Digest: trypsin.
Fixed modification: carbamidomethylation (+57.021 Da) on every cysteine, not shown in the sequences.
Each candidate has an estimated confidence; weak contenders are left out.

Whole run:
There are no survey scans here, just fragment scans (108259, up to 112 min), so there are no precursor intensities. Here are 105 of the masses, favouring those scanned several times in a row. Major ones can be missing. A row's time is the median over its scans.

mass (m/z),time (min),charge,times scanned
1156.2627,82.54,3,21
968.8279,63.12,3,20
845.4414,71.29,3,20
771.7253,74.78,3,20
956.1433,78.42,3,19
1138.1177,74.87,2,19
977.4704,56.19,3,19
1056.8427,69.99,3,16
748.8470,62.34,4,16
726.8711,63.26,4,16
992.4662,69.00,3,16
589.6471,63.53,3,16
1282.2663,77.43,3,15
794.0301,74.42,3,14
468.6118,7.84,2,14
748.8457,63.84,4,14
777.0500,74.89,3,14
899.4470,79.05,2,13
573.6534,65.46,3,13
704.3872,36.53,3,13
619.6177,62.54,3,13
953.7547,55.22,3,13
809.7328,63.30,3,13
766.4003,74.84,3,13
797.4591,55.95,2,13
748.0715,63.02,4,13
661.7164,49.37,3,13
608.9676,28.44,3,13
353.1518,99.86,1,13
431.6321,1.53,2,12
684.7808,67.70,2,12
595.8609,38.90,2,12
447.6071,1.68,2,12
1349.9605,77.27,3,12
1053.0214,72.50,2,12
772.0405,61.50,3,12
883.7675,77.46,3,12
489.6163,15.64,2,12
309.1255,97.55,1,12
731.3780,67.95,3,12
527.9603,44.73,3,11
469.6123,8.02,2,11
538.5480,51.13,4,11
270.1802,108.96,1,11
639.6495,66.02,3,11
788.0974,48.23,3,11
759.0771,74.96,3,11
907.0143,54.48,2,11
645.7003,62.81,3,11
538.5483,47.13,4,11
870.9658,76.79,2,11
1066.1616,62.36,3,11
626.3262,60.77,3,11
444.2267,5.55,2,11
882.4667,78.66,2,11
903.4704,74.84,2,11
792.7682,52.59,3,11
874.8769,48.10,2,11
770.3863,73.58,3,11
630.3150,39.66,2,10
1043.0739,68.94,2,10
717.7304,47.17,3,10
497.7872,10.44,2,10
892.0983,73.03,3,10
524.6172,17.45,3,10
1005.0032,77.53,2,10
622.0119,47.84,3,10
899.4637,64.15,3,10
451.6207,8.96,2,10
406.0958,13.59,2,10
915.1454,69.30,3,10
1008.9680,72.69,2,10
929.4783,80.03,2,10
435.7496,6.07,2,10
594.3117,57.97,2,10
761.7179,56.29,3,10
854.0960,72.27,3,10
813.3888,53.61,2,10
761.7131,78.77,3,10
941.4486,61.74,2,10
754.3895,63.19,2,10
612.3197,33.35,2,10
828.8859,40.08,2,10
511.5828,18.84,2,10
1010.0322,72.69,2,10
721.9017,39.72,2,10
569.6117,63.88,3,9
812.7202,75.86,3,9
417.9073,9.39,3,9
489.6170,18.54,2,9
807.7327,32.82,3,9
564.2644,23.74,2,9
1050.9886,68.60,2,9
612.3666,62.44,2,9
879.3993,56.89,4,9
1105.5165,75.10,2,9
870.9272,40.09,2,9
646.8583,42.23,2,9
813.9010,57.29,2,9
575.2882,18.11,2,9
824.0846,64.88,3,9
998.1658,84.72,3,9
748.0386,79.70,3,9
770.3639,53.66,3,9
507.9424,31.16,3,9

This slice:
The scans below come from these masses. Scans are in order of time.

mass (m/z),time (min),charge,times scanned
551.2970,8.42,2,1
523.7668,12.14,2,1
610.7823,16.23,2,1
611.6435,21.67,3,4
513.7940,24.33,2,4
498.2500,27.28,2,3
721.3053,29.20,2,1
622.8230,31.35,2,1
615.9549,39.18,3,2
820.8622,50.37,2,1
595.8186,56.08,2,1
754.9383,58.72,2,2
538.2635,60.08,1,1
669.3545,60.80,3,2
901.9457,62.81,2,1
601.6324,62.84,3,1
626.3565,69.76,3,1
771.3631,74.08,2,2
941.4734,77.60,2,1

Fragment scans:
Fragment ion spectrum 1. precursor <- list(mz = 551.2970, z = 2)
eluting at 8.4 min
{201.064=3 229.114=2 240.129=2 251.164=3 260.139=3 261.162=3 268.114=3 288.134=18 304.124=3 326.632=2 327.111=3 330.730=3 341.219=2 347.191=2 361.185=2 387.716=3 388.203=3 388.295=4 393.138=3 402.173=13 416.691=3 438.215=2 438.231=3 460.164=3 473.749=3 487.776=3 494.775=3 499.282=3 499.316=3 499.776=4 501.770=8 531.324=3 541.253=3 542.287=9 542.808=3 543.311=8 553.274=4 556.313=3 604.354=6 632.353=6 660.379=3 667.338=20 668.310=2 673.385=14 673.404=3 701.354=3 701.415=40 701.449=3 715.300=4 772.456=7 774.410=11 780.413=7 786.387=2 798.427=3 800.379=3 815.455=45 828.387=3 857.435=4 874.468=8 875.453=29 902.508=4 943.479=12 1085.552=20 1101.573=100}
Leading candidate: no reliable match

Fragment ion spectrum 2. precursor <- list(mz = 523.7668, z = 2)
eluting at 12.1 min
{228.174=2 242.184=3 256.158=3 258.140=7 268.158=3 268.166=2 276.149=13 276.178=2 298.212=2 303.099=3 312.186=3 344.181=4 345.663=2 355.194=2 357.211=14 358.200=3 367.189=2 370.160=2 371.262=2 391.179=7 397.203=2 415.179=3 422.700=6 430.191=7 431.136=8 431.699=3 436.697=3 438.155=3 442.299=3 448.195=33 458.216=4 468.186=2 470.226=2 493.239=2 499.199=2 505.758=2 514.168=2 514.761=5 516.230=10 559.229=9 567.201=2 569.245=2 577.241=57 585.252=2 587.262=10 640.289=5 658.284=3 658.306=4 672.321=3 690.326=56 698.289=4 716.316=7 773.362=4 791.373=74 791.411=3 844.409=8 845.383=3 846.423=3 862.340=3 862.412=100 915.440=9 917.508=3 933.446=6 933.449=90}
Leading candidate: LAATLEGDEK
Confidence: 99%
Runners-up: none close
Fragment assignments:
{228.174=2(unknown) 242.184=3(unknown) 256.158=3(unknown) 258.140=7(y2-H2O) 268.158=3(unknown) 268.166=2(unknown) 276.149=13(y2) 276.178=2(unknown) 298.212=2(unknown) 303.099=3(unknown) 312.186=3(unknown) 344.181=4(internal TLE) 345.663=2(y6++) 355.194=2(unknown) 357.211=14(b4) 358.200=3(unknown) 367.189=2(unknown) 370.160=2(unknown) 371.262=2(unknown) 391.179=7(y3) 397.203=2(unknown) 415.179=3(internal LEGD) 422.700=6(y8-H2O++) 430.191=7(y4-H2O) 431.136=8(internal EGDE) 431.699=3(unknown) 436.697=3(unknown) 438.155=3(unknown) 442.299=3(unknown) 448.195=33(y4) 458.216=4(y9-H2O++) 468.186=2(unknown) 470.226=2(unknown) 493.239=2(unknown) 499.199=2(unknown) 505.758=2(unknown) 514.168=2(unknown) 514.761=5(prec-H2O++) 516.230=10(unknown) 559.229=9(y5-H2O) 567.201=2(unknown) 569.245=2(unknown) 577.241=57(y5) 585.252=2(unknown) 587.262=10(unknown) 640.289=5(unknown) 658.284=3(unknown) 658.306=4(unknown) 672.321=3(y6-H2O) 690.326=56(y6) 698.289=4(unknown) 716.316=7(unknown) 773.362=4(y7-H2O) 791.373=74(y7) 791.411=3(unknown) 844.409=8(y8-H2O) 845.383=3(y8-NH3) 846.423=3(unknown) 862.340=3(unknown) 862.412=100(y8) 915.440=9(y9-H2O) 917.508=3(unknown) 933.446=6(unknown) 933.449=90(y9)}

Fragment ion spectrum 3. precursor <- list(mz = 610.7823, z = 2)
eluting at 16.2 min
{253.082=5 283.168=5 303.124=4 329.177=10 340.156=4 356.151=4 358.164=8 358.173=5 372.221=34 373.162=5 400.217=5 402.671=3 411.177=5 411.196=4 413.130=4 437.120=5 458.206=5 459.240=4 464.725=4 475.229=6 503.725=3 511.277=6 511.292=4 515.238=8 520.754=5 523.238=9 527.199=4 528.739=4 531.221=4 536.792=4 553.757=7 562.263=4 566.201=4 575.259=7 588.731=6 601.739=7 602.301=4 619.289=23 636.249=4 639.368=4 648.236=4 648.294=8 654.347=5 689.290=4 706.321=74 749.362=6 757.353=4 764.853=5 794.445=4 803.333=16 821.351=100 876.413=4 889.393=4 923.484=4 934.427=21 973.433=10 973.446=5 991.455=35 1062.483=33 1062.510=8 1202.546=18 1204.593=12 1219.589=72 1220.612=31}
Leading candidate: ASAGLDSGSNWR
Confidence: 99%
Runners-up: none close
Fragment assignments:
{253.082=5(unknown) 283.168=5(unknown) 303.124=4(unknown) 329.177=10(internal SAGL) 340.156=4(unknown) 356.151=4(unknown) 358.164=8(unknown) 358.173=5(unknown) 372.221=34(a5) 373.162=5(unknown) 400.217=5(b5) 402.671=3(y7-NH3++) 411.177=5(y7++) 411.196=4(unknown) 413.130=4(unknown) 437.120=5(unknown) 458.206=5(y3-NH3) 459.240=4(unknown) 464.725=4(unknown) 475.229=6(y3) 503.725=3(unknown) 511.277=6(unknown) 511.292=4(unknown) 515.238=8(b6) 520.754=5(unknown) 523.238=9(y10-NH3++) 527.199=4(unknown) 528.739=4(unknown) 531.221=4(unknown) 536.792=4(unknown) 553.757=7(unknown) 562.263=4(y4) 566.201=4(unknown) 575.259=7(y11++) 588.731=6(unknown) 601.739=7(unknown) 602.301=4(unknown) 619.289=23(y5) 636.249=4(unknown) 639.368=4(unknown) 648.236=4(unknown) 648.294=8(unknown) 654.347=5(unknown) 689.290=4(y6-NH3) 706.321=74(y6) 749.362=6(unknown) 757.353=4(unknown) 764.853=5(unknown) 794.445=4(unknown) 803.333=16(y7-H2O) 821.351=100(y7) 876.413=4(unknown) 889.393=4(unknown) 923.484=4(unknown) 934.427=21(y8) 973.433=10(unknown) 973.446=5(y9-H2O) 991.455=35(y9) 1062.483=33(unknown) 1062.510=8(y10) 1202.546=18(unknown) 1204.593=12(unknown) 1219.589=72(unknown) 1220.612=31(unknown)}

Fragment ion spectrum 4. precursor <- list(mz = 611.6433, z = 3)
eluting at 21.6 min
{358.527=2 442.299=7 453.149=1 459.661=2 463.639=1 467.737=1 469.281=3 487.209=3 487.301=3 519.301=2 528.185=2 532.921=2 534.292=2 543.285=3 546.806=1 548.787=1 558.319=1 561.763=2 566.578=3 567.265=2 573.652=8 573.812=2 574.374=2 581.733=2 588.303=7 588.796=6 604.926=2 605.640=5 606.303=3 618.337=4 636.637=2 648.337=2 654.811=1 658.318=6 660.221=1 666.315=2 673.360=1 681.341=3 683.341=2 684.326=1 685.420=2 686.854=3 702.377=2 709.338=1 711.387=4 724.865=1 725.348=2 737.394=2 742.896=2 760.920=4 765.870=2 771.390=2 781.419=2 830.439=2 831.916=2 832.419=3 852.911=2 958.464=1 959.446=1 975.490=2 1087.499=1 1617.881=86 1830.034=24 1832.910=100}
Leading candidate: RTEGVDLSNDKMALQR
Confidence: 90%
Runners-up: none close
Fragment assignments:
{358.527=2(unknown) 442.299=7(unknown) 453.149=1(unknown) 459.661=2(unknown) 463.639=1(unknown) 467.737=1(unknown) 469.281=3(unknown) 487.209=3(unknown) 487.301=3(y4) 519.301=2(unknown) 528.185=2(unknown) 532.921=2(unknown) 534.292=2(unknown) 543.285=3(b5) 546.806=1(unknown) 548.787=1(unknown) 558.319=1(unknown) 561.763=2(unknown) 566.578=3(unknown) 567.265=2(unknown) 573.652=8(unknown) 573.812=2(unknown) 574.374=2(unknown) 581.733=2(unknown) 588.303=7(y10++) 588.796=6(unknown) 604.926=2(unknown) 605.640=5(prec-H2O+++) 606.303=3(unknown) 618.337=4(y5) 636.637=2(unknown) 648.337=2(unknown) 654.811=1(unknown) 658.318=6(b6) 660.221=1(unknown) 666.315=2(unknown) 673.360=1(unknown) 681.341=3(unknown) 683.341=2(unknown) 684.326=1(unknown) 685.420=2(unknown) 686.854=3(y12-NH3++) 702.377=2(unknown) 709.338=1(b13++) 711.387=4(unknown) 724.865=1(unknown) 725.348=2(unknown) 737.394=2(unknown) 742.896=2(unknown) 760.920=4(unknown) 765.870=2(b14++) 771.390=2(b7) 781.419=2(unknown) 830.439=2(unknown) 831.916=2(unknown) 832.419=3(unknown) 852.911=2(unknown) 958.464=1(y8-NH3) 959.446=1(unknown) 975.490=2(y8) 1087.499=1(b10) 1617.881=86(unknown) 1830.034=24(unknown) 1832.910=100(prec)}

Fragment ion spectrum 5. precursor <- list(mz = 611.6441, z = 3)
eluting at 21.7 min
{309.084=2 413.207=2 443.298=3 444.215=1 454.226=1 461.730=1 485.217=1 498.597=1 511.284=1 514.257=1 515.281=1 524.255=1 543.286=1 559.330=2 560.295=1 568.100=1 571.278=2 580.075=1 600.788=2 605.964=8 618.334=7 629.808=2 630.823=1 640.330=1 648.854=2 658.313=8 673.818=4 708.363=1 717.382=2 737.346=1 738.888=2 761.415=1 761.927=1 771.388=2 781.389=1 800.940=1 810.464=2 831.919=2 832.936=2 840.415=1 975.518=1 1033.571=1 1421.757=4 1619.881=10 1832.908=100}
Same precursor as scan 4 and at about the same time. Shared peaks include scan 4's b5, b6, b7 and y5.
Leading candidate: RTEGVDLSNDKMALQR
Confidence: 90%
Runners-up: none close
Fragment assignments:
{309.084=2(unknown) 413.207=2(unknown) 443.298=3(unknown) 444.215=1(b4) 454.226=1(unknown) 461.730=1(unknown) 485.217=1(unknown) 498.597=1(unknown) 511.284=1(unknown) 514.257=1(unknown) 515.281=1(unknown) 524.255=1(unknown) 543.286=1(b5) 559.330=2(unknown) 560.295=1(unknown) 568.100=1(unknown) 571.278=2(unknown) 580.075=1(unknown) 600.788=2(unknown) 605.964=8(prec-NH3+++) 618.334=7(y5) 629.808=2(unknown) 630.823=1(unknown) 640.330=1(unknown) 648.854=2(unknown) 658.313=8(b6) 673.818=4(b12++) 708.363=1(unknown) 717.382=2(unknown) 737.346=1(unknown) 738.888=2(unknown) 761.415=1(unknown) 761.927=1(unknown) 771.388=2(b7) 781.389=1(unknown) 800.940=1(unknown) 810.464=2(unknown) 831.919=2(unknown) 832.936=2(unknown) 840.415=1(b8-H2O) 975.518=1(unknown) 1033.571=1(unknown) 1421.757=4(unknown) 1619.881=10(unknown) 1832.908=100(prec)}

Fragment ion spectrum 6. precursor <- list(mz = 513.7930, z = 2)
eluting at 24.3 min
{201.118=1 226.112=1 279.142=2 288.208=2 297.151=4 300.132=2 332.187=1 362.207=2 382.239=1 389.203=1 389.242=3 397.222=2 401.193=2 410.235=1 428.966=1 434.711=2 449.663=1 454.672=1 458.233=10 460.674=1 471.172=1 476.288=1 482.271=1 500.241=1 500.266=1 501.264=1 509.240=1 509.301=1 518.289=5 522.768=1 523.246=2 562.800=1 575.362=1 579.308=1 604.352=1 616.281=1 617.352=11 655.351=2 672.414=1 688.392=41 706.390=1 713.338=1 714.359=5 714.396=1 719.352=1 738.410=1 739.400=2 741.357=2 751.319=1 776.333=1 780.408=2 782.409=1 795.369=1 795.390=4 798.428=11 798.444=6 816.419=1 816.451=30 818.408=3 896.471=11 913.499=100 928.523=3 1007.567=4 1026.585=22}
Leading candidate: LPQAVETIR
Confidence: 99%
Runners-up: none close
Fragment assignments:
{201.118=1(unknown) 226.112=1(unknown) 279.142=2(unknown) 288.208=2(unknown) 297.151=4(internal PQA) 300.132=2(unknown) 332.187=1(unknown) 362.207=2(unknown) 382.239=1(a4) 389.203=1(unknown) 389.242=3(y3) 397.222=2(unknown) 401.193=2(unknown) 410.235=1(b4) 428.966=1(unknown) 434.711=2(unknown) 449.663=1(unknown) 454.672=1(unknown) 458.233=10(unknown) 460.674=1(unknown) 471.172=1(unknown) 476.288=1(unknown) 482.271=1(unknown) 500.241=1(unknown) 500.266=1(unknown) 501.264=1(y4-NH3) 509.240=1(unknown) 509.301=1(b5) 518.289=5(y4) 522.768=1(unknown) 523.246=2(unknown) 562.800=1(unknown) 575.362=1(unknown) 579.308=1(unknown) 604.352=1(unknown) 616.281=1(unknown) 617.352=11(y5) 655.351=2(unknown) 672.414=1(unknown) 688.392=41(y6) 706.390=1(unknown) 713.338=1(unknown) 714.359=5(unknown) 714.396=1(unknown) 719.352=1(unknown) 738.410=1(unknown) 739.400=2(b7) 741.357=2(unknown) 751.319=1(unknown) 776.333=1(unknown) 780.408=2(unknown) 782.409=1(unknown) 795.369=1(unknown) 795.390=4(unknown) 798.428=11(unknown) 798.444=6(y7-H2O) 816.419=1(unknown) 816.451=30(y7) 818.408=3(unknown) 896.471=11(y8-NH3) 913.499=100(y8) 928.523=3(unknown) 1007.567=4(unknown) 1026.585=22(prec)}

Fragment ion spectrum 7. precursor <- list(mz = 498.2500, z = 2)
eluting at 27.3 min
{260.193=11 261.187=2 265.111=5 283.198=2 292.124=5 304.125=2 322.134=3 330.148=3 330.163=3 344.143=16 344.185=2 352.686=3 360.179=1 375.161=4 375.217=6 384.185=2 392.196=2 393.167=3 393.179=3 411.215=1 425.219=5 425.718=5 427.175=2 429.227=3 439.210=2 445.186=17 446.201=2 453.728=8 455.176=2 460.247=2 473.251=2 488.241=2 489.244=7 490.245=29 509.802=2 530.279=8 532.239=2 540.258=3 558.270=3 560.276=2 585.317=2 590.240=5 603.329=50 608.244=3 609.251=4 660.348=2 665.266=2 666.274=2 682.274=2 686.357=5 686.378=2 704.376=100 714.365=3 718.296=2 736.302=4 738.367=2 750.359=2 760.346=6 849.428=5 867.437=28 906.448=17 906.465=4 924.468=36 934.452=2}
Leading candidate: AGYTLDDIK
Confidence: 99%
Runners-up: none close
Fragment assignments:
{260.193=11(y2) 261.187=2(unknown) 265.111=5(unknown) 283.198=2(unknown) 292.124=5(b3) 304.125=2(internal GYT-H2O) 322.134=3(internal GYT) 330.148=3(unknown) 330.163=3(internal TLD) 344.143=16(internal LDD) 344.185=2(y6-NH3++) 352.686=3(y6++) 360.179=1(unknown) 375.161=4(b4-H2O) 375.217=6(y3) 384.185=2(unknown) 392.196=2(unknown) 393.167=3(unknown) 393.179=3(b4) 411.215=1(unknown) 425.219=5(y7-H2O++) 425.718=5(y7-NH3++) 427.175=2(unknown) 429.227=3(unknown) 439.210=2(unknown) 445.186=17(internal TLDD) 446.201=2(unknown) 453.728=8(y8-H2O++) 455.176=2(unknown) 460.247=2(unknown) 473.251=2(unknown) 488.241=2(b5-H2O) 489.244=7(prec-H2O++) 490.245=29(y4) 509.802=2(unknown) 530.279=8(unknown) 532.239=2(unknown) 540.258=3(unknown) 558.270=3(unknown) 560.276=2(unknown) 585.317=2(y5-H2O) 590.240=5(unknown) 603.329=50(y5) 608.244=3(unknown) 609.251=4(unknown) 660.348=2(unknown) 665.266=2(unknown) 666.274=2(unknown) 682.274=2(unknown) 686.357=5(unknown) 686.378=2(y6-H2O) 704.376=100(y6) 714.365=3(unknown) 718.296=2(b7-H2O) 736.302=4(b7) 738.367=2(unknown) 750.359=2(unknown) 760.346=6(unknown) 849.428=5(y7-H2O) 867.437=28(y7) 906.448=17(unknown) 906.465=4(y8-H2O) 924.468=36(y8) 934.452=2(unknown)}

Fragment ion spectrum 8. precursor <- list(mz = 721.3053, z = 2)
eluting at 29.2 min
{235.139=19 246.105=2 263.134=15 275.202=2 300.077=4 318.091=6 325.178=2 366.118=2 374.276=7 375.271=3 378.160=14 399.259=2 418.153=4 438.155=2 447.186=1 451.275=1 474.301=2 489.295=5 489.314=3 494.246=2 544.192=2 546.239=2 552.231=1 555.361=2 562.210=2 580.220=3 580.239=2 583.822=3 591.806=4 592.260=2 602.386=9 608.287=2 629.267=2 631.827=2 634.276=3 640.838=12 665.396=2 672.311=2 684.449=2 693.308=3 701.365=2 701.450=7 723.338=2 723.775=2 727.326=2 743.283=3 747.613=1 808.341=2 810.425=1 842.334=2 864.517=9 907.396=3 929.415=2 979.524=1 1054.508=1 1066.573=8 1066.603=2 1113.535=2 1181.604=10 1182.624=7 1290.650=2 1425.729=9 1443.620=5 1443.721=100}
Leading candidate: unassigned

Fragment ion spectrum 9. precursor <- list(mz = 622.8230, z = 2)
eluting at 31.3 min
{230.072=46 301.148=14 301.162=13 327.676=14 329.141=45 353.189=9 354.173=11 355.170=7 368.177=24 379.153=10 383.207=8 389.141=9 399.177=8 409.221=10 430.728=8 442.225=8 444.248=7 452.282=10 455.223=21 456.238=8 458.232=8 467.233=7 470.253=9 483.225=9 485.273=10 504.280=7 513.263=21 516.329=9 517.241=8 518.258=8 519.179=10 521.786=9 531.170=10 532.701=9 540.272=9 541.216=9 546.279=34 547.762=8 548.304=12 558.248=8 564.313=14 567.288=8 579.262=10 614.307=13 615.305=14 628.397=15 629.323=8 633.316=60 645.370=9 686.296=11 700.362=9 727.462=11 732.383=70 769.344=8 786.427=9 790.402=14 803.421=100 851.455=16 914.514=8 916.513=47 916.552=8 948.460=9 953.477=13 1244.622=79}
Leading candidate: DNVIAVSNDGLK
Confidence: 90%
Runners-up: none close
Fragment assignments:
{230.072=46(b2) 301.148=14(a3) 301.162=13(unknown) 327.676=14(unknown) 329.141=45(b3) 353.189=9(unknown) 354.173=11(unknown) 355.170=7(unknown) 368.177=24(unknown) 379.153=10(unknown) 383.207=8(unknown) 389.141=9(unknown) 399.177=8(unknown) 409.221=10(unknown) 430.728=8(unknown) 442.225=8(b4) 444.248=7(unknown) 452.282=10(unknown) 455.223=21(unknown) 456.238=8(unknown) 458.232=8(unknown) 467.233=7(unknown) 470.253=9(unknown) 483.225=9(unknown) 485.273=10(unknown) 504.280=7(unknown) 513.263=21(b5) 516.329=9(unknown) 517.241=8(unknown) 518.258=8(unknown) 519.179=10(unknown) 521.786=9(unknown) 531.170=10(unknown) 532.701=9(unknown) 540.272=9(unknown) 541.216=9(unknown) 546.279=34(y5) 547.762=8(unknown) 548.304=12(unknown) 558.248=8(unknown) 564.313=14(unknown) 567.288=8(unknown) 579.262=10(unknown) 614.307=13(prec-NH3++) 615.305=14(y6-H2O) 628.397=15(unknown) 629.323=8(unknown) 633.316=60(y6) 645.370=9(unknown) 686.296=11(unknown) 700.362=9(unknown) 727.462=11(unknown) 732.383=70(y7) 769.344=8(unknown) 786.427=9(unknown) 790.402=14(unknown) 803.421=100(y8) 851.455=16(unknown) 914.514=8(unknown) 916.513=47(y9) 916.552=8(unknown) 948.460=9(unknown) 953.477=13(unknown) 1244.622=79(unknown)}

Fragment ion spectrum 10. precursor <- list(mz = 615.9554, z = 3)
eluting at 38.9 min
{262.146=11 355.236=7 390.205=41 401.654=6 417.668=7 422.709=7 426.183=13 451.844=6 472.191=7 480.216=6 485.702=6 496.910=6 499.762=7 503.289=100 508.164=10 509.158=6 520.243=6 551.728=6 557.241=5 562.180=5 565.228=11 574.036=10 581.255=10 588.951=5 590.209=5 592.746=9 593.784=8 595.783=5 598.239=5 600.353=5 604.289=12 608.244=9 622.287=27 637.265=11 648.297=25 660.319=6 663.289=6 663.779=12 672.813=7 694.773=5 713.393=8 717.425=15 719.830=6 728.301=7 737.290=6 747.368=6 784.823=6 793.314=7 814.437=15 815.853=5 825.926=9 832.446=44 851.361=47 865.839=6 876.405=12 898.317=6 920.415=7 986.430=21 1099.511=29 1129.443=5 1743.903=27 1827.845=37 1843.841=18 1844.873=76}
Leading candidate: DVQHAANDYDTLLQSR
Confidence: 99%
Runners-up: none close
Fragment assignments:
{262.146=11(y2) 355.236=7(unknown) 390.205=41(y3) 401.654=6(unknown) 417.668=7(b8-NH3++) 422.709=7(unknown) 426.183=13(b8++) 451.844=6(unknown) 472.191=7(unknown) 480.216=6(b4) 485.702=6(unknown) 496.910=6(unknown) 499.762=7(unknown) 503.289=100(y4) 508.164=10(internal NDYD) 509.158=6(unknown) 520.243=6(unknown) 551.728=6(unknown) 557.241=5(unknown) 562.180=5(unknown) 565.228=11(b10++) 574.036=10(unknown) 581.255=10(unknown) 588.951=5(unknown) 590.209=5(unknown) 592.746=9(unknown) 593.784=8(unknown) 595.783=5(unknown) 598.239=5(unknown) 600.353=5(unknown) 604.289=12(b6-H2O) 608.244=9(unknown) 622.287=27(b6) 637.265=11(unknown) 648.297=25(y11++) 660.319=6(unknown) 663.289=6(b12-H2O++) 663.779=12(b12-NH3++) 672.813=7(unknown) 694.773=5(unknown) 713.393=8(unknown) 717.425=15(y6) 719.830=6(b13-H2O++) 728.301=7(unknown) 737.290=6(unknown) 747.368=6(unknown) 784.823=6(unknown) 793.314=7(unknown) 814.437=15(y7-H2O) 815.853=5(unknown) 825.926=9(unknown) 832.446=44(y7) 851.361=47(b8) 865.839=6(unknown) 876.405=12(unknown) 898.317=6(unknown) 920.415=7(unknown) 986.430=21(unknown) 1099.511=29(unknown) 1129.443=5(b10) 1743.903=27(unknown) 1827.845=37(unknown) 1843.841=18(unknown) 1844.873=76(unknown)}

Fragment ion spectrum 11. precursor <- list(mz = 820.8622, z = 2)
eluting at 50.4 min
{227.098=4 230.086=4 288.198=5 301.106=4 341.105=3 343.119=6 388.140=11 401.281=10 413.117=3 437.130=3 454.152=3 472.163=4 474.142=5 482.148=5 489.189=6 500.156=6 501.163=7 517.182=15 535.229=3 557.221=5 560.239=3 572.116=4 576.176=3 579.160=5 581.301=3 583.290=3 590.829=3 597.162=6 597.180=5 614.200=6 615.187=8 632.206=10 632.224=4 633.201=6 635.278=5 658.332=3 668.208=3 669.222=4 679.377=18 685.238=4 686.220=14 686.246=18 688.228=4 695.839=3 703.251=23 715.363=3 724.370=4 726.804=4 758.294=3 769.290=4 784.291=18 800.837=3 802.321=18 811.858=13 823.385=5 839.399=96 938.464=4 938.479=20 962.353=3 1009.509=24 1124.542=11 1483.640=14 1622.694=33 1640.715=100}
Leading candidate: SADNEDAVCDYLLR
Confidence: 99%
Runners-up: none close
Fragment assignments:
{227.098=4(unknown) 230.086=4(unknown) 288.198=5(y2) 301.106=4(unknown) 341.105=3(unknown) 343.119=6(unknown) 388.140=11(b4) 401.281=10(y3) 413.117=3(unknown) 437.130=3(unknown) 454.152=3(unknown) 472.163=4(unknown) 474.142=5(internal DNED) 482.148=5(unknown) 489.189=6(unknown) 500.156=6(b5-NH3) 501.163=7(unknown) 517.182=15(b5) 535.229=3(unknown) 557.221=5(unknown) 560.239=3(unknown) 572.116=4(unknown) 576.176=3(unknown) 579.160=5(unknown) 581.301=3(unknown) 583.290=3(unknown) 590.829=3(unknown) 597.162=6(unknown) 597.180=5(unknown) 614.200=6(b6-H2O) 615.187=8(b6-NH3) 632.206=10(unknown) 632.224=4(b6) 633.201=6(unknown) 635.278=5(unknown) 658.332=3(unknown) 668.208=3(unknown) 669.222=4(unknown) 679.377=18(y5) 685.238=4(b7-H2O) 686.220=14(b7-NH3) 686.246=18(unknown) 688.228=4(unknown) 695.839=3(unknown) 703.251=23(b7) 715.363=3(unknown) 724.370=4(unknown) 726.804=4(unknown) 758.294=3(unknown) 769.290=4(unknown) 784.291=18(unknown) 800.837=3(unknown) 802.321=18(b8) 811.858=13(prec-H2O++) 823.385=5(unknown) 839.399=96(y6) 938.464=4(unknown) 938.479=20(y7) 962.353=3(b9) 1009.509=24(y8) 1124.542=11(y9) 1483.640=14(unknown) 1622.694=33(unknown) 1640.715=100(prec)}

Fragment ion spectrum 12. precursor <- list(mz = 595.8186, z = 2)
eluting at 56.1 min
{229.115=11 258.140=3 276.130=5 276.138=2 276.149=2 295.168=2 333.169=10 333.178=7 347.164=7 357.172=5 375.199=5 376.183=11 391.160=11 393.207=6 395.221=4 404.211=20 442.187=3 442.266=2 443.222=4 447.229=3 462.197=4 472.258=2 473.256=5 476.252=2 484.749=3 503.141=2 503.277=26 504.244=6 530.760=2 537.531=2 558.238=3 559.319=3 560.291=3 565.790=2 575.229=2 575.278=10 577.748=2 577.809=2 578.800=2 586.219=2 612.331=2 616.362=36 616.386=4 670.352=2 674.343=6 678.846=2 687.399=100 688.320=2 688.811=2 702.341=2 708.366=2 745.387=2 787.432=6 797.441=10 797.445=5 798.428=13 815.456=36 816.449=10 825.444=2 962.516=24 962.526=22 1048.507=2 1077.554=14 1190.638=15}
Leading candidate: LDFQALVAGEK
Confidence: 99%
Runners-up: none close
Fragment assignments:
{229.115=11(b2) 258.140=3(y2-H2O) 276.130=5(internal FQ) 276.138=2(unknown) 276.149=2(y2) 295.168=2(unknown) 333.169=10(unknown) 333.178=7(y3) 347.164=7(unknown) 357.172=5(internal VAGE) 375.199=5(unknown) 376.183=11(b3) 391.160=11(internal DFQ) 393.207=6(unknown) 395.221=4(unknown) 404.211=20(y4) 442.187=3(unknown) 442.266=2(unknown) 443.222=4(unknown) 447.229=3(unknown) 462.197=4(internal DFQA) 472.258=2(unknown) 473.256=5(y9-NH3++) 476.252=2(unknown) 484.749=3(unknown) 503.141=2(unknown) 503.277=26(y5) 504.244=6(b4) 530.760=2(y10-NH3++) 537.531=2(unknown) 558.238=3(unknown) 559.319=3(unknown) 560.291=3(unknown) 565.790=2(unknown) 575.229=2(unknown) 575.278=10(b5) 577.748=2(unknown) 577.809=2(unknown) 578.800=2(unknown) 586.219=2(unknown) 612.331=2(unknown) 616.362=36(y6) 616.386=4(unknown) 670.352=2(b6-H2O) 674.343=6(unknown) 678.846=2(unknown) 687.399=100(y7) 688.320=2(unknown) 688.811=2(unknown) 702.341=2(unknown) 708.366=2(unknown) 745.387=2(unknown) 787.432=6(b7) 797.441=10(unknown) 797.445=5(y8-H2O) 798.428=13(y8-NH3) 815.456=36(y8) 816.449=10(unknown) 825.444=2(unknown) 962.516=24(unknown) 962.526=22(y9) 1048.507=2(unknown) 1077.554=14(y10) 1190.638=15(prec)}

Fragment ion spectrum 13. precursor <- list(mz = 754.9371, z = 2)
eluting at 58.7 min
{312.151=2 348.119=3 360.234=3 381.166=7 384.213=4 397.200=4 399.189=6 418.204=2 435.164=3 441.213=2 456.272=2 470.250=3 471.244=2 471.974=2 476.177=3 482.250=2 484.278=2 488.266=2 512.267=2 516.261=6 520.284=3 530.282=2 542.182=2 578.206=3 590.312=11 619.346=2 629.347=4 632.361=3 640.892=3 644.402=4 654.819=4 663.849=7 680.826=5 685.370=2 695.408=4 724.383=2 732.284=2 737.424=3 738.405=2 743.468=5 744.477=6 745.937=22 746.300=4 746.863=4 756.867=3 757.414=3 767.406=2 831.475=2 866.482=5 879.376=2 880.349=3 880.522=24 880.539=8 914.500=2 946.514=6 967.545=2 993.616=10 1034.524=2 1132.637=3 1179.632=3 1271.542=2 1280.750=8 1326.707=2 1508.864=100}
Leading candidate: DITSVIHVVSVALR
Confidence: 90%
Runners-up: none close
Fragment assignments:
{312.151=2(b3-H2O) 348.119=3(unknown) 360.234=3(unknown) 381.166=7(unknown) 384.213=4(unknown) 397.200=4(unknown) 399.189=6(b4-H2O) 418.204=2(unknown) 435.164=3(unknown) 441.213=2(unknown) 456.272=2(unknown) 470.250=3(unknown) 471.244=2(unknown) 471.974=2(unknown) 476.177=3(unknown) 482.250=2(unknown) 484.278=2(unknown) 488.266=2(a5) 512.267=2(unknown) 516.261=6(b5) 520.284=3(unknown) 530.282=2(unknown) 542.182=2(unknown) 578.206=3(unknown) 590.312=11(unknown) 619.346=2(unknown) 629.347=4(b6) 632.361=3(y12-NH3++) 640.892=3(y12++) 644.402=4(y6) 654.819=4(unknown) 663.849=7(unknown) 680.826=5(unknown) 685.370=2(unknown) 695.408=4(unknown) 724.383=2(unknown) 732.284=2(unknown) 737.424=3(unknown) 738.405=2(unknown) 743.468=5(y7) 744.477=6(unknown) 745.937=22(prec-H2O++) 746.300=4(unknown) 746.863=4(unknown) 756.867=3(unknown) 757.414=3(unknown) 767.406=2(unknown) 831.475=2(unknown) 866.482=5(unknown) 879.376=2(unknown) 880.349=3(unknown) 880.522=24(unknown) 880.539=8(y8) 914.500=2(unknown) 946.514=6(b9-H2O) 967.545=2(unknown) 993.616=10(y9) 1034.524=2(unknown) 1132.637=3(b11-H2O) 1179.632=3(unknown) 1271.542=2(unknown) 1280.750=8(y12) 1326.707=2(unknown) 1508.864=100(prec)}

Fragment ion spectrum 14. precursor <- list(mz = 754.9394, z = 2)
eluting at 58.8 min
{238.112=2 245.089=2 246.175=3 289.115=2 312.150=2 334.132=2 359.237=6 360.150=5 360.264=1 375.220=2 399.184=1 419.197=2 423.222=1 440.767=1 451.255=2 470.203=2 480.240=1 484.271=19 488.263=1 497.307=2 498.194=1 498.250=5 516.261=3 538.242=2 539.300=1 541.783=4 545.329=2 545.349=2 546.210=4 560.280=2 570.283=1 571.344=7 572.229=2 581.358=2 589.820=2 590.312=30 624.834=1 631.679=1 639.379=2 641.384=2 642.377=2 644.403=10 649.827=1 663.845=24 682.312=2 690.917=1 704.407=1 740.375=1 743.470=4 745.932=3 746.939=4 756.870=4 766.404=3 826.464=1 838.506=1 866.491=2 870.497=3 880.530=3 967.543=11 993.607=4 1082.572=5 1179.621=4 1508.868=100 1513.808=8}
The same precursor as scan 13 and at about the same time. Recurring here: scan 13's b5, y6, y7, y8 and y9.
Leading candidate: DITSVIHVVSVALR
Confidence: 90%
Runners-up: none close
Fragment assignments:
{238.112=2(unknown) 245.089=2(unknown) 246.175=3(unknown) 289.115=2(unknown) 312.150=2(b3-H2O) 334.132=2(unknown) 359.237=6(y3) 360.150=5(unknown) 360.264=1(unknown) 375.220=2(unknown) 399.184=1(b4-H2O) 419.197=2(unknown) 423.222=1(unknown) 440.767=1(y8++) 451.255=2(unknown) 470.203=2(unknown) 480.240=1(unknown) 484.271=19(unknown) 488.263=1(a5) 497.307=2(y9++) 498.194=1(unknown) 498.250=5(b5-H2O) 516.261=3(b5) 538.242=2(unknown) 539.300=1(unknown) 541.783=4(unknown) 545.329=2(y5) 545.349=2(unknown) 546.210=4(unknown) 560.280=2(unknown) 570.283=1(unknown) 571.344=7(unknown) 572.229=2(unknown) 581.358=2(y11-H2O++) 589.820=2(unknown) 590.312=30(unknown) 624.834=1(unknown) 631.679=1(unknown) 639.379=2(unknown) 641.384=2(unknown) 642.377=2(unknown) 644.403=10(y6) 649.827=1(unknown) 663.845=24(unknown) 682.312=2(unknown) 690.917=1(unknown) 704.407=1(unknown) 740.375=1(unknown) 743.470=4(y7) 745.932=3(prec-H2O++) 746.939=4(unknown) 756.870=4(unknown) 766.404=3(b7) 826.464=1(unknown) 838.506=1(unknown) 866.491=2(unknown) 870.497=3(unknown) 880.530=3(y8) 967.543=11(unknown) 993.607=4(y9) 1082.572=5(unknown) 1179.621=4(unknown) 1508.868=100(prec) 1513.808=8(unknown)}

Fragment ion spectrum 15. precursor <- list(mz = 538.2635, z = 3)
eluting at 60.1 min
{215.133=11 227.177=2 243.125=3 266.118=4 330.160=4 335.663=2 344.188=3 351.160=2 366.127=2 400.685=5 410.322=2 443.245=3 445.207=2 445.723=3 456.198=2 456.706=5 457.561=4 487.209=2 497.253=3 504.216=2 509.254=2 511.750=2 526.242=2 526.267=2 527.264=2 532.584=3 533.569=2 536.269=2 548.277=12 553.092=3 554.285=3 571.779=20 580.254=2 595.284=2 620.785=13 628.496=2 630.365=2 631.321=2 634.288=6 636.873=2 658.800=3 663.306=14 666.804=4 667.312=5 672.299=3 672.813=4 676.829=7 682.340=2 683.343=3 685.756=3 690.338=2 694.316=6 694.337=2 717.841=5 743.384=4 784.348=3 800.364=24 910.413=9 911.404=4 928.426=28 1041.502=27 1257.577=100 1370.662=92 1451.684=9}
Leading candidate: ELLDTIQHDMLER
Confidence: 99%
Runners-up: none close
Fragment assignments:
{215.133=11(unknown) 227.177=2(unknown) 243.125=3(unknown) 266.118=4(unknown) 330.160=4(internal LDT) 335.663=2(unknown) 344.188=3(unknown) 351.160=2(unknown) 366.127=2(unknown) 400.685=5(y6++) 410.322=2(unknown) 443.245=3(internal LLDT) 445.207=2(unknown) 445.723=3(unknown) 456.198=2(y7-NH3++) 456.706=5(unknown) 457.561=4(y11+++) 487.209=2(unknown) 497.253=3(unknown) 504.216=2(unknown) 509.254=2(unknown) 511.750=2(unknown) 526.242=2(unknown) 526.267=2(unknown) 527.264=2(unknown) 532.584=3(prec-NH3+++) 533.569=2(unknown) 536.269=2(unknown) 548.277=12(y4) 553.092=3(unknown) 554.285=3(unknown) 571.779=20(y9++) 580.254=2(unknown) 595.284=2(unknown) 620.785=13(y10-NH3++) 628.496=2(unknown) 630.365=2(unknown) 631.321=2(unknown) 634.288=6(unknown) 636.873=2(unknown) 658.800=3(unknown) 663.306=14(y5) 666.804=4(unknown) 667.312=5(unknown) 672.299=3(unknown) 672.813=4(unknown) 676.829=7(y11-H2O++) 682.340=2(unknown) 683.343=3(unknown) 685.756=3(unknown) 690.338=2(unknown) 694.316=6(unknown) 694.337=2(unknown) 717.841=5(unknown) 743.384=4(unknown) 784.348=3(unknown) 800.364=24(y6) 910.413=9(y7-H2O) 911.404=4(y7-NH3) 928.426=28(y7) 1041.502=27(y8) 1257.577=100(y10) 1370.662=92(y11) 1451.684=9(unknown)}

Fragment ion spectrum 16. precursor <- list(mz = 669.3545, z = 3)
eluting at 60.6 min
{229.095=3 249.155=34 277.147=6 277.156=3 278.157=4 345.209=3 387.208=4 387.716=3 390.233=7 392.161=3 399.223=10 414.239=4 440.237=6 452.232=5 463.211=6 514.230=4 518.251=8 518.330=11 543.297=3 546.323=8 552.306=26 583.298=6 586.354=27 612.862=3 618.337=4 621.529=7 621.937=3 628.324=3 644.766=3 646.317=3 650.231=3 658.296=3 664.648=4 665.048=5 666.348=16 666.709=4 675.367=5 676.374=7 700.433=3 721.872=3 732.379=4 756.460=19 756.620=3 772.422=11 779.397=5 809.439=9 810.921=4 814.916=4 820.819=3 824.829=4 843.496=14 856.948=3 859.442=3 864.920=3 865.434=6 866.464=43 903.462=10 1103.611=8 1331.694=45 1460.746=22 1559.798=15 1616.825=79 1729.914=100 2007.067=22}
Leading candidate: YIIGVEPMPYSGIPDVKK
Confidence: 99%
Runners-up: none close
Fragment assignments:
{229.095=3(unknown) 249.155=34(a2) 277.147=6(unknown) 277.156=3(b2) 278.157=4(unknown) 345.209=3(unknown) 387.208=4(unknown) 387.716=3(unknown) 390.233=7(b3) 392.161=3(internal MPY) 399.223=10(internal IGVE) 414.239=4(unknown) 440.237=6(unknown) 452.232=5(unknown) 463.211=6(unknown) 514.230=4(unknown) 518.251=8(unknown) 518.330=11(a5) 543.297=3(y10-H2O++) 546.323=8(b5) 552.306=26(y10++) 583.298=6(unknown) 586.354=27(y5) 612.862=3(unknown) 618.337=4(unknown) 621.529=7(unknown) 621.937=3(unknown) 628.324=3(unknown) 644.766=3(unknown) 646.317=3(unknown) 650.231=3(unknown) 658.296=3(unknown) 664.648=4(unknown) 665.048=5(unknown) 666.348=16(y12++) 666.709=4(unknown) 675.367=5(b6) 676.374=7(unknown) 700.433=3(unknown) 721.872=3(y13-H2O++) 732.379=4(unknown) 756.460=19(y7) 756.620=3(unknown) 772.422=11(b7) 779.397=5(unknown) 809.439=9(unknown) 810.921=4(unknown) 814.916=4(unknown) 820.819=3(unknown) 824.829=4(unknown) 843.496=14(y8) 856.948=3(y16-NH3++) 859.442=3(unknown) 864.920=3(unknown) 865.434=6(unknown) 866.464=43(unknown) 903.462=10(b8) 1103.611=8(y10) 1331.694=45(y12) 1460.746=22(y13) 1559.798=15(y14) 1616.825=79(y15) 1729.914=100(y16) 2007.067=22(unknown)}

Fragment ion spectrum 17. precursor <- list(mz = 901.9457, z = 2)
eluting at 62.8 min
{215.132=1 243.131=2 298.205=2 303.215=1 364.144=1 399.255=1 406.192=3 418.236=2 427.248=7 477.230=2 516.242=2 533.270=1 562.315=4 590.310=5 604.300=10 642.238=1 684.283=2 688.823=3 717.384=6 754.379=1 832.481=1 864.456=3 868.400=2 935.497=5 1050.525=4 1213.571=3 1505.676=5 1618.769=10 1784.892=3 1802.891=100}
Leading candidate: ALIEYYDAFIADDRK
Confidence: 99%
Runners-up: none close
Fragment assignments:
{215.132=1(unknown) 243.131=2(unknown) 298.205=2(b3) 303.215=1(y2) 364.144=1(unknown) 399.255=1(a4) 406.192=3(internal IEY) 418.236=2(y3) 427.248=7(b4) 477.230=2(unknown) 516.242=2(y4-NH3) 533.270=1(y4) 562.315=4(a5) 590.310=5(b5) 604.300=10(y5) 642.238=1(unknown) 684.283=2(unknown) 688.823=3(y11++) 717.384=6(y6) 754.379=1(unknown) 832.481=1(unknown) 864.456=3(y7) 868.400=2(b7) 935.497=5(y8) 1050.525=4(y9) 1213.571=3(y10) 1505.676=5(y12) 1618.769=10(y13) 1784.892=3(unknown) 1802.891=100(prec)}

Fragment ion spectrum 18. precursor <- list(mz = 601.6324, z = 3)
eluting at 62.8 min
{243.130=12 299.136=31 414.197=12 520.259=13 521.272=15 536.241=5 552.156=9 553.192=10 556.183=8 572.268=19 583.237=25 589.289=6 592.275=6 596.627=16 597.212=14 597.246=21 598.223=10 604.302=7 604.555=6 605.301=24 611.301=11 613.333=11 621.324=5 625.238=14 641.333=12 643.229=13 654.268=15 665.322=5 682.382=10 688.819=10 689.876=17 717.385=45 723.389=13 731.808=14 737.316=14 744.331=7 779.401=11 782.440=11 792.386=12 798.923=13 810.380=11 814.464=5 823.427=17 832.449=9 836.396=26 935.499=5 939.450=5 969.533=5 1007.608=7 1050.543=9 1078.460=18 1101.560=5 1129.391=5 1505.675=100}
Same neutral mass as scan 17, in a different charge state and at about the same time. The peaks in common include scan 17's y5, y6, y8, y11++ and y12.
Leading candidate: ALIEYYDAFIADDRK
Confidence: 90%
Runners-up: none close
Fragment assignments:
{243.130=12(unknown) 299.136=31(unknown) 414.197=12(unknown) 520.259=13(unknown) 521.272=15(unknown) 536.241=5(unknown) 552.156=9(unknown) 553.192=10(unknown) 556.183=8(unknown) 572.268=19(unknown) 583.237=25(unknown) 589.289=6(unknown) 592.275=6(unknown) 596.627=16(unknown) 597.212=14(unknown) 597.246=21(unknown) 598.223=10(unknown) 604.302=7(y5) 604.555=6(unknown) 605.301=24(unknown) 611.301=11(unknown) 613.333=11(unknown) 621.324=5(unknown) 625.238=14(unknown) 641.333=12(unknown) 643.229=13(unknown) 654.268=15(unknown) 665.322=5(unknown) 682.382=10(unknown) 688.819=10(y11++) 689.876=17(unknown) 717.385=45(y6) 723.389=13(unknown) 731.808=14(unknown) 737.316=14(unknown) 744.331=7(y12-H2O++) 779.401=11(unknown) 782.440=11(unknown) 792.386=12(unknown) 798.923=13(unknown) 810.380=11(unknown) 814.464=5(unknown) 823.427=17(unknown) 832.449=9(unknown) 836.396=26(unknown) 935.499=5(y8) 939.450=5(b8) 969.533=5(unknown) 1007.608=7(unknown) 1050.543=9(unknown) 1078.460=18(unknown) 1101.560=5(unknown) 1129.391=5(unknown) 1505.675=100(y12)}

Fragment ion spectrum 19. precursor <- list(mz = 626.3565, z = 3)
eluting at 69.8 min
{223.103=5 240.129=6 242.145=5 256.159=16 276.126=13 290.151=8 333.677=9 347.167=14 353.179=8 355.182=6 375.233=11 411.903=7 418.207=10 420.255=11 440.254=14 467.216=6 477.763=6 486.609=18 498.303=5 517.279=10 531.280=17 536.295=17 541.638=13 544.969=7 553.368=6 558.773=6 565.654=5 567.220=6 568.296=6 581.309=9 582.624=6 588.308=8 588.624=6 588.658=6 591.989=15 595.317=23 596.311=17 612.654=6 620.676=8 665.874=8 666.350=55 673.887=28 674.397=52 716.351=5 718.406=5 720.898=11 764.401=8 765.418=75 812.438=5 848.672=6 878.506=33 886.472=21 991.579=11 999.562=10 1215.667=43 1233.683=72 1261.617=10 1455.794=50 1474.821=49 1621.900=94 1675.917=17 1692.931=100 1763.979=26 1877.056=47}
Leading candidate: LAAFQIQNLIVAYKER
Confidence: 99%
Runners-up: none close
Fragment assignments:
{223.103=5(unknown) 240.129=6(unknown) 242.145=5(unknown) 256.159=16(b3) 276.126=13(unknown) 290.151=8(unknown) 333.677=9(y5++) 347.167=14(internal AFQ) 353.179=8(unknown) 355.182=6(unknown) 375.233=11(unknown) 411.903=7(unknown) 418.207=10(internal AAFQ) 420.255=11(unknown) 440.254=14(unknown) 467.216=6(unknown) 477.763=6(unknown) 486.609=18(unknown) 498.303=5(unknown) 517.279=10(unknown) 531.280=17(b5) 536.295=17(unknown) 541.638=13(unknown) 544.969=7(unknown) 553.368=6(unknown) 558.773=6(unknown) 565.654=5(unknown) 567.220=6(unknown) 568.296=6(unknown) 581.309=9(unknown) 582.624=6(unknown) 588.308=8(unknown) 588.624=6(unknown) 588.658=6(y15+++) 591.989=15(unknown) 595.317=23(y4) 596.311=17(unknown) 612.654=6(unknown) 620.676=8(prec-NH3+++) 665.874=8(unknown) 666.350=55(y5) 673.887=28(y11++) 674.397=52(unknown) 716.351=5(unknown) 718.406=5(unknown) 720.898=11(unknown) 764.401=8(unknown) 765.418=75(y6) 812.438=5(unknown) 848.672=6(unknown) 878.506=33(y7) 886.472=21(b8) 991.579=11(y8) 999.562=10(b9) 1215.667=43(y10-H2O) 1233.683=72(y10) 1261.617=10(unknown) 1455.794=50(unknown) 1474.821=49(y12) 1621.900=94(y13) 1675.917=17(y14-NH3) 1692.931=100(y14) 1763.979=26(y15) 1877.056=47(prec)}

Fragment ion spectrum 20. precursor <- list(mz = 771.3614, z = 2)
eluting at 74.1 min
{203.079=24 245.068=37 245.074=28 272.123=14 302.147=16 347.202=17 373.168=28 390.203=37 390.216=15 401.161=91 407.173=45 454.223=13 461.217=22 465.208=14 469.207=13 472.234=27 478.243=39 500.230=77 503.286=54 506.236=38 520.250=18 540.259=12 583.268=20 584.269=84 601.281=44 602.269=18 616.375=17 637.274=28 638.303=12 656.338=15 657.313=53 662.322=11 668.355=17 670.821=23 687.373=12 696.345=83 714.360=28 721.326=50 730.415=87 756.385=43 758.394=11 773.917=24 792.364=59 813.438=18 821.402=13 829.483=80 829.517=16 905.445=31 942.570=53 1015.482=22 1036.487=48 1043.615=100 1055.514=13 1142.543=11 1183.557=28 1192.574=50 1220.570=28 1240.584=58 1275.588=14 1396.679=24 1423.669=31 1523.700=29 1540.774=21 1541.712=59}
Leading candidate: MAVGFMLAHPYGFT
Confidence: 99%
Runners-up: none close
Fragment assignments:
{203.079=24(unknown) 245.068=37(unknown) 245.074=28(unknown) 272.123=14(unknown) 302.147=16(unknown) 347.202=17(unknown) 373.168=28(unknown) 390.203=37(unknown) 390.216=15(unknown) 401.161=91(unknown) 407.173=45(unknown) 454.223=13(unknown) 461.217=22(unknown) 465.208=14(internal PYGF) 469.207=13(y4-H2O) 472.234=27(unknown) 478.243=39(a5) 500.230=77(unknown) 503.286=54(unknown) 506.236=38(b5) 520.250=18(unknown) 540.259=12(unknown) 583.268=20(y10-H2O++) 584.269=84(y5) 601.281=44(unknown) 602.269=18(unknown) 616.375=17(unknown) 637.274=28(b6) 638.303=12(b12++) 656.338=15(unknown) 657.313=53(unknown) 662.322=11(unknown) 668.355=17(unknown) 670.821=23(unknown) 687.373=12(unknown) 696.345=83(unknown) 714.360=28(unknown) 721.326=50(y6) 730.415=87(unknown) 756.385=43(unknown) 758.394=11(unknown) 773.917=24(unknown) 792.364=59(y7) 813.438=18(unknown) 821.402=13(b8) 829.483=80(unknown) 829.517=16(unknown) 905.445=31(y8) 942.570=53(unknown) 1015.482=22(unknown) 1036.487=48(y9) 1043.615=100(unknown) 1055.514=13(b10) 1142.543=11(unknown) 1183.557=28(y10) 1192.574=50(unknown) 1220.570=28(unknown) 1240.584=58(y11) 1275.588=14(b12) 1396.679=24(unknown) 1423.669=31(unknown) 1523.700=29(unknown) 1540.774=21(unknown) 1541.712=59(prec)}

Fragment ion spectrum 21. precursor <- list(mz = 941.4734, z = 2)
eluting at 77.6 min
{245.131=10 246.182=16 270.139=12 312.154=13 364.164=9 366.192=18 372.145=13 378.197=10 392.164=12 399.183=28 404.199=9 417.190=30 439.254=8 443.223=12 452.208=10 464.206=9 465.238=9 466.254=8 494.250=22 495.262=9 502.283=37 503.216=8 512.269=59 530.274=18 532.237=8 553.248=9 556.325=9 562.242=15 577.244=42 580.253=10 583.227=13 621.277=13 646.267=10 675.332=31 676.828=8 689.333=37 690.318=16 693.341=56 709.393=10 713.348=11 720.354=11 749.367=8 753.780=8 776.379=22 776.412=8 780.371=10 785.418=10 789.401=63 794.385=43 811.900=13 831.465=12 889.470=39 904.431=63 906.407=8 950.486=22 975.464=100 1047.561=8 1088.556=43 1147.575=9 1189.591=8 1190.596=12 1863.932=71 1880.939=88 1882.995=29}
Leading candidate: EISSLYTLADVINAGCR
Confidence: 99%
Runners-up: none close
Fragment assignments:
{245.131=10(unknown) 246.182=16(unknown) 270.139=12(unknown) 312.154=13(b3-H2O) 364.164=9(unknown) 366.192=18(unknown) 372.145=13(unknown) 378.197=10(internal LYT) 392.164=12(y3) 399.183=28(b4-H2O) 404.199=9(unknown) 417.190=30(b4) 439.254=8(unknown) 443.223=12(unknown) 452.208=10(unknown) 464.206=9(unknown) 465.238=9(unknown) 466.254=8(unknown) 494.250=22(unknown) 495.262=9(unknown) 502.283=37(a5) 503.216=8(unknown) 512.269=59(b5-H2O) 530.274=18(b5) 532.237=8(unknown) 553.248=9(unknown) 556.325=9(unknown) 562.242=15(unknown) 577.244=42(y5) 580.253=10(unknown) 583.227=13(unknown) 621.277=13(unknown) 646.267=10(unknown) 675.332=31(b6-H2O) 676.828=8(y12++) 689.333=37(unknown) 690.318=16(y6) 693.341=56(b6) 709.393=10(unknown) 713.348=11(unknown) 720.354=11(unknown) 749.367=8(unknown) 753.780=8(unknown) 776.379=22(b7-H2O) 776.412=8(unknown) 780.371=10(unknown) 785.418=10(unknown) 789.401=63(y7) 794.385=43(b7) 811.900=13(y15-NH3++) 831.465=12(unknown) 889.470=39(b8-H2O) 904.431=63(y8) 906.407=8(unknown) 950.486=22(unknown) 975.464=100(y9) 1047.561=8(unknown) 1088.556=43(y10) 1147.575=9(unknown) 1189.591=8(y11) 1190.596=12(y11 isotope) 1863.932=71(unknown) 1880.939=88(unknown) 1882.995=29(unknown)}

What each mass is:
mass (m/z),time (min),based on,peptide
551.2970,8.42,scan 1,unknown
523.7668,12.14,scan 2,LAATLEGDEK
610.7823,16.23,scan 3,ASAGLDSGSNWR
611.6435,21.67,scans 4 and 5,RTEGVDLSNDKMALQR
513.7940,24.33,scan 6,LPQAVETIR
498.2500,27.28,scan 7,AGYTLDDIK
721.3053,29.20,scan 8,unknown
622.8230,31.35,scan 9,DNVIAVSNDGLK
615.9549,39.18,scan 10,DVQHAANDYDTLLQSR
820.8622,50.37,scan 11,SADNEDAVCDYLLR
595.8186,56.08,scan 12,LDFQALVAGEK
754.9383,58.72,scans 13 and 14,DITSVIHVVSVALR
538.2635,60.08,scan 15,ELLDTIQHDMLER
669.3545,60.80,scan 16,YIIGVEPMPYSGIPDVKK
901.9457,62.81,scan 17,ALIEYYDAFIADDRK
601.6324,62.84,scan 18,ALIEYYDAFIADDRK
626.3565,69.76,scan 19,LAAFQIQNLIVAYKER
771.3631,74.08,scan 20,MAVGFMLAHPYGFT
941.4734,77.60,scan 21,EISSLYTLADVINAGCR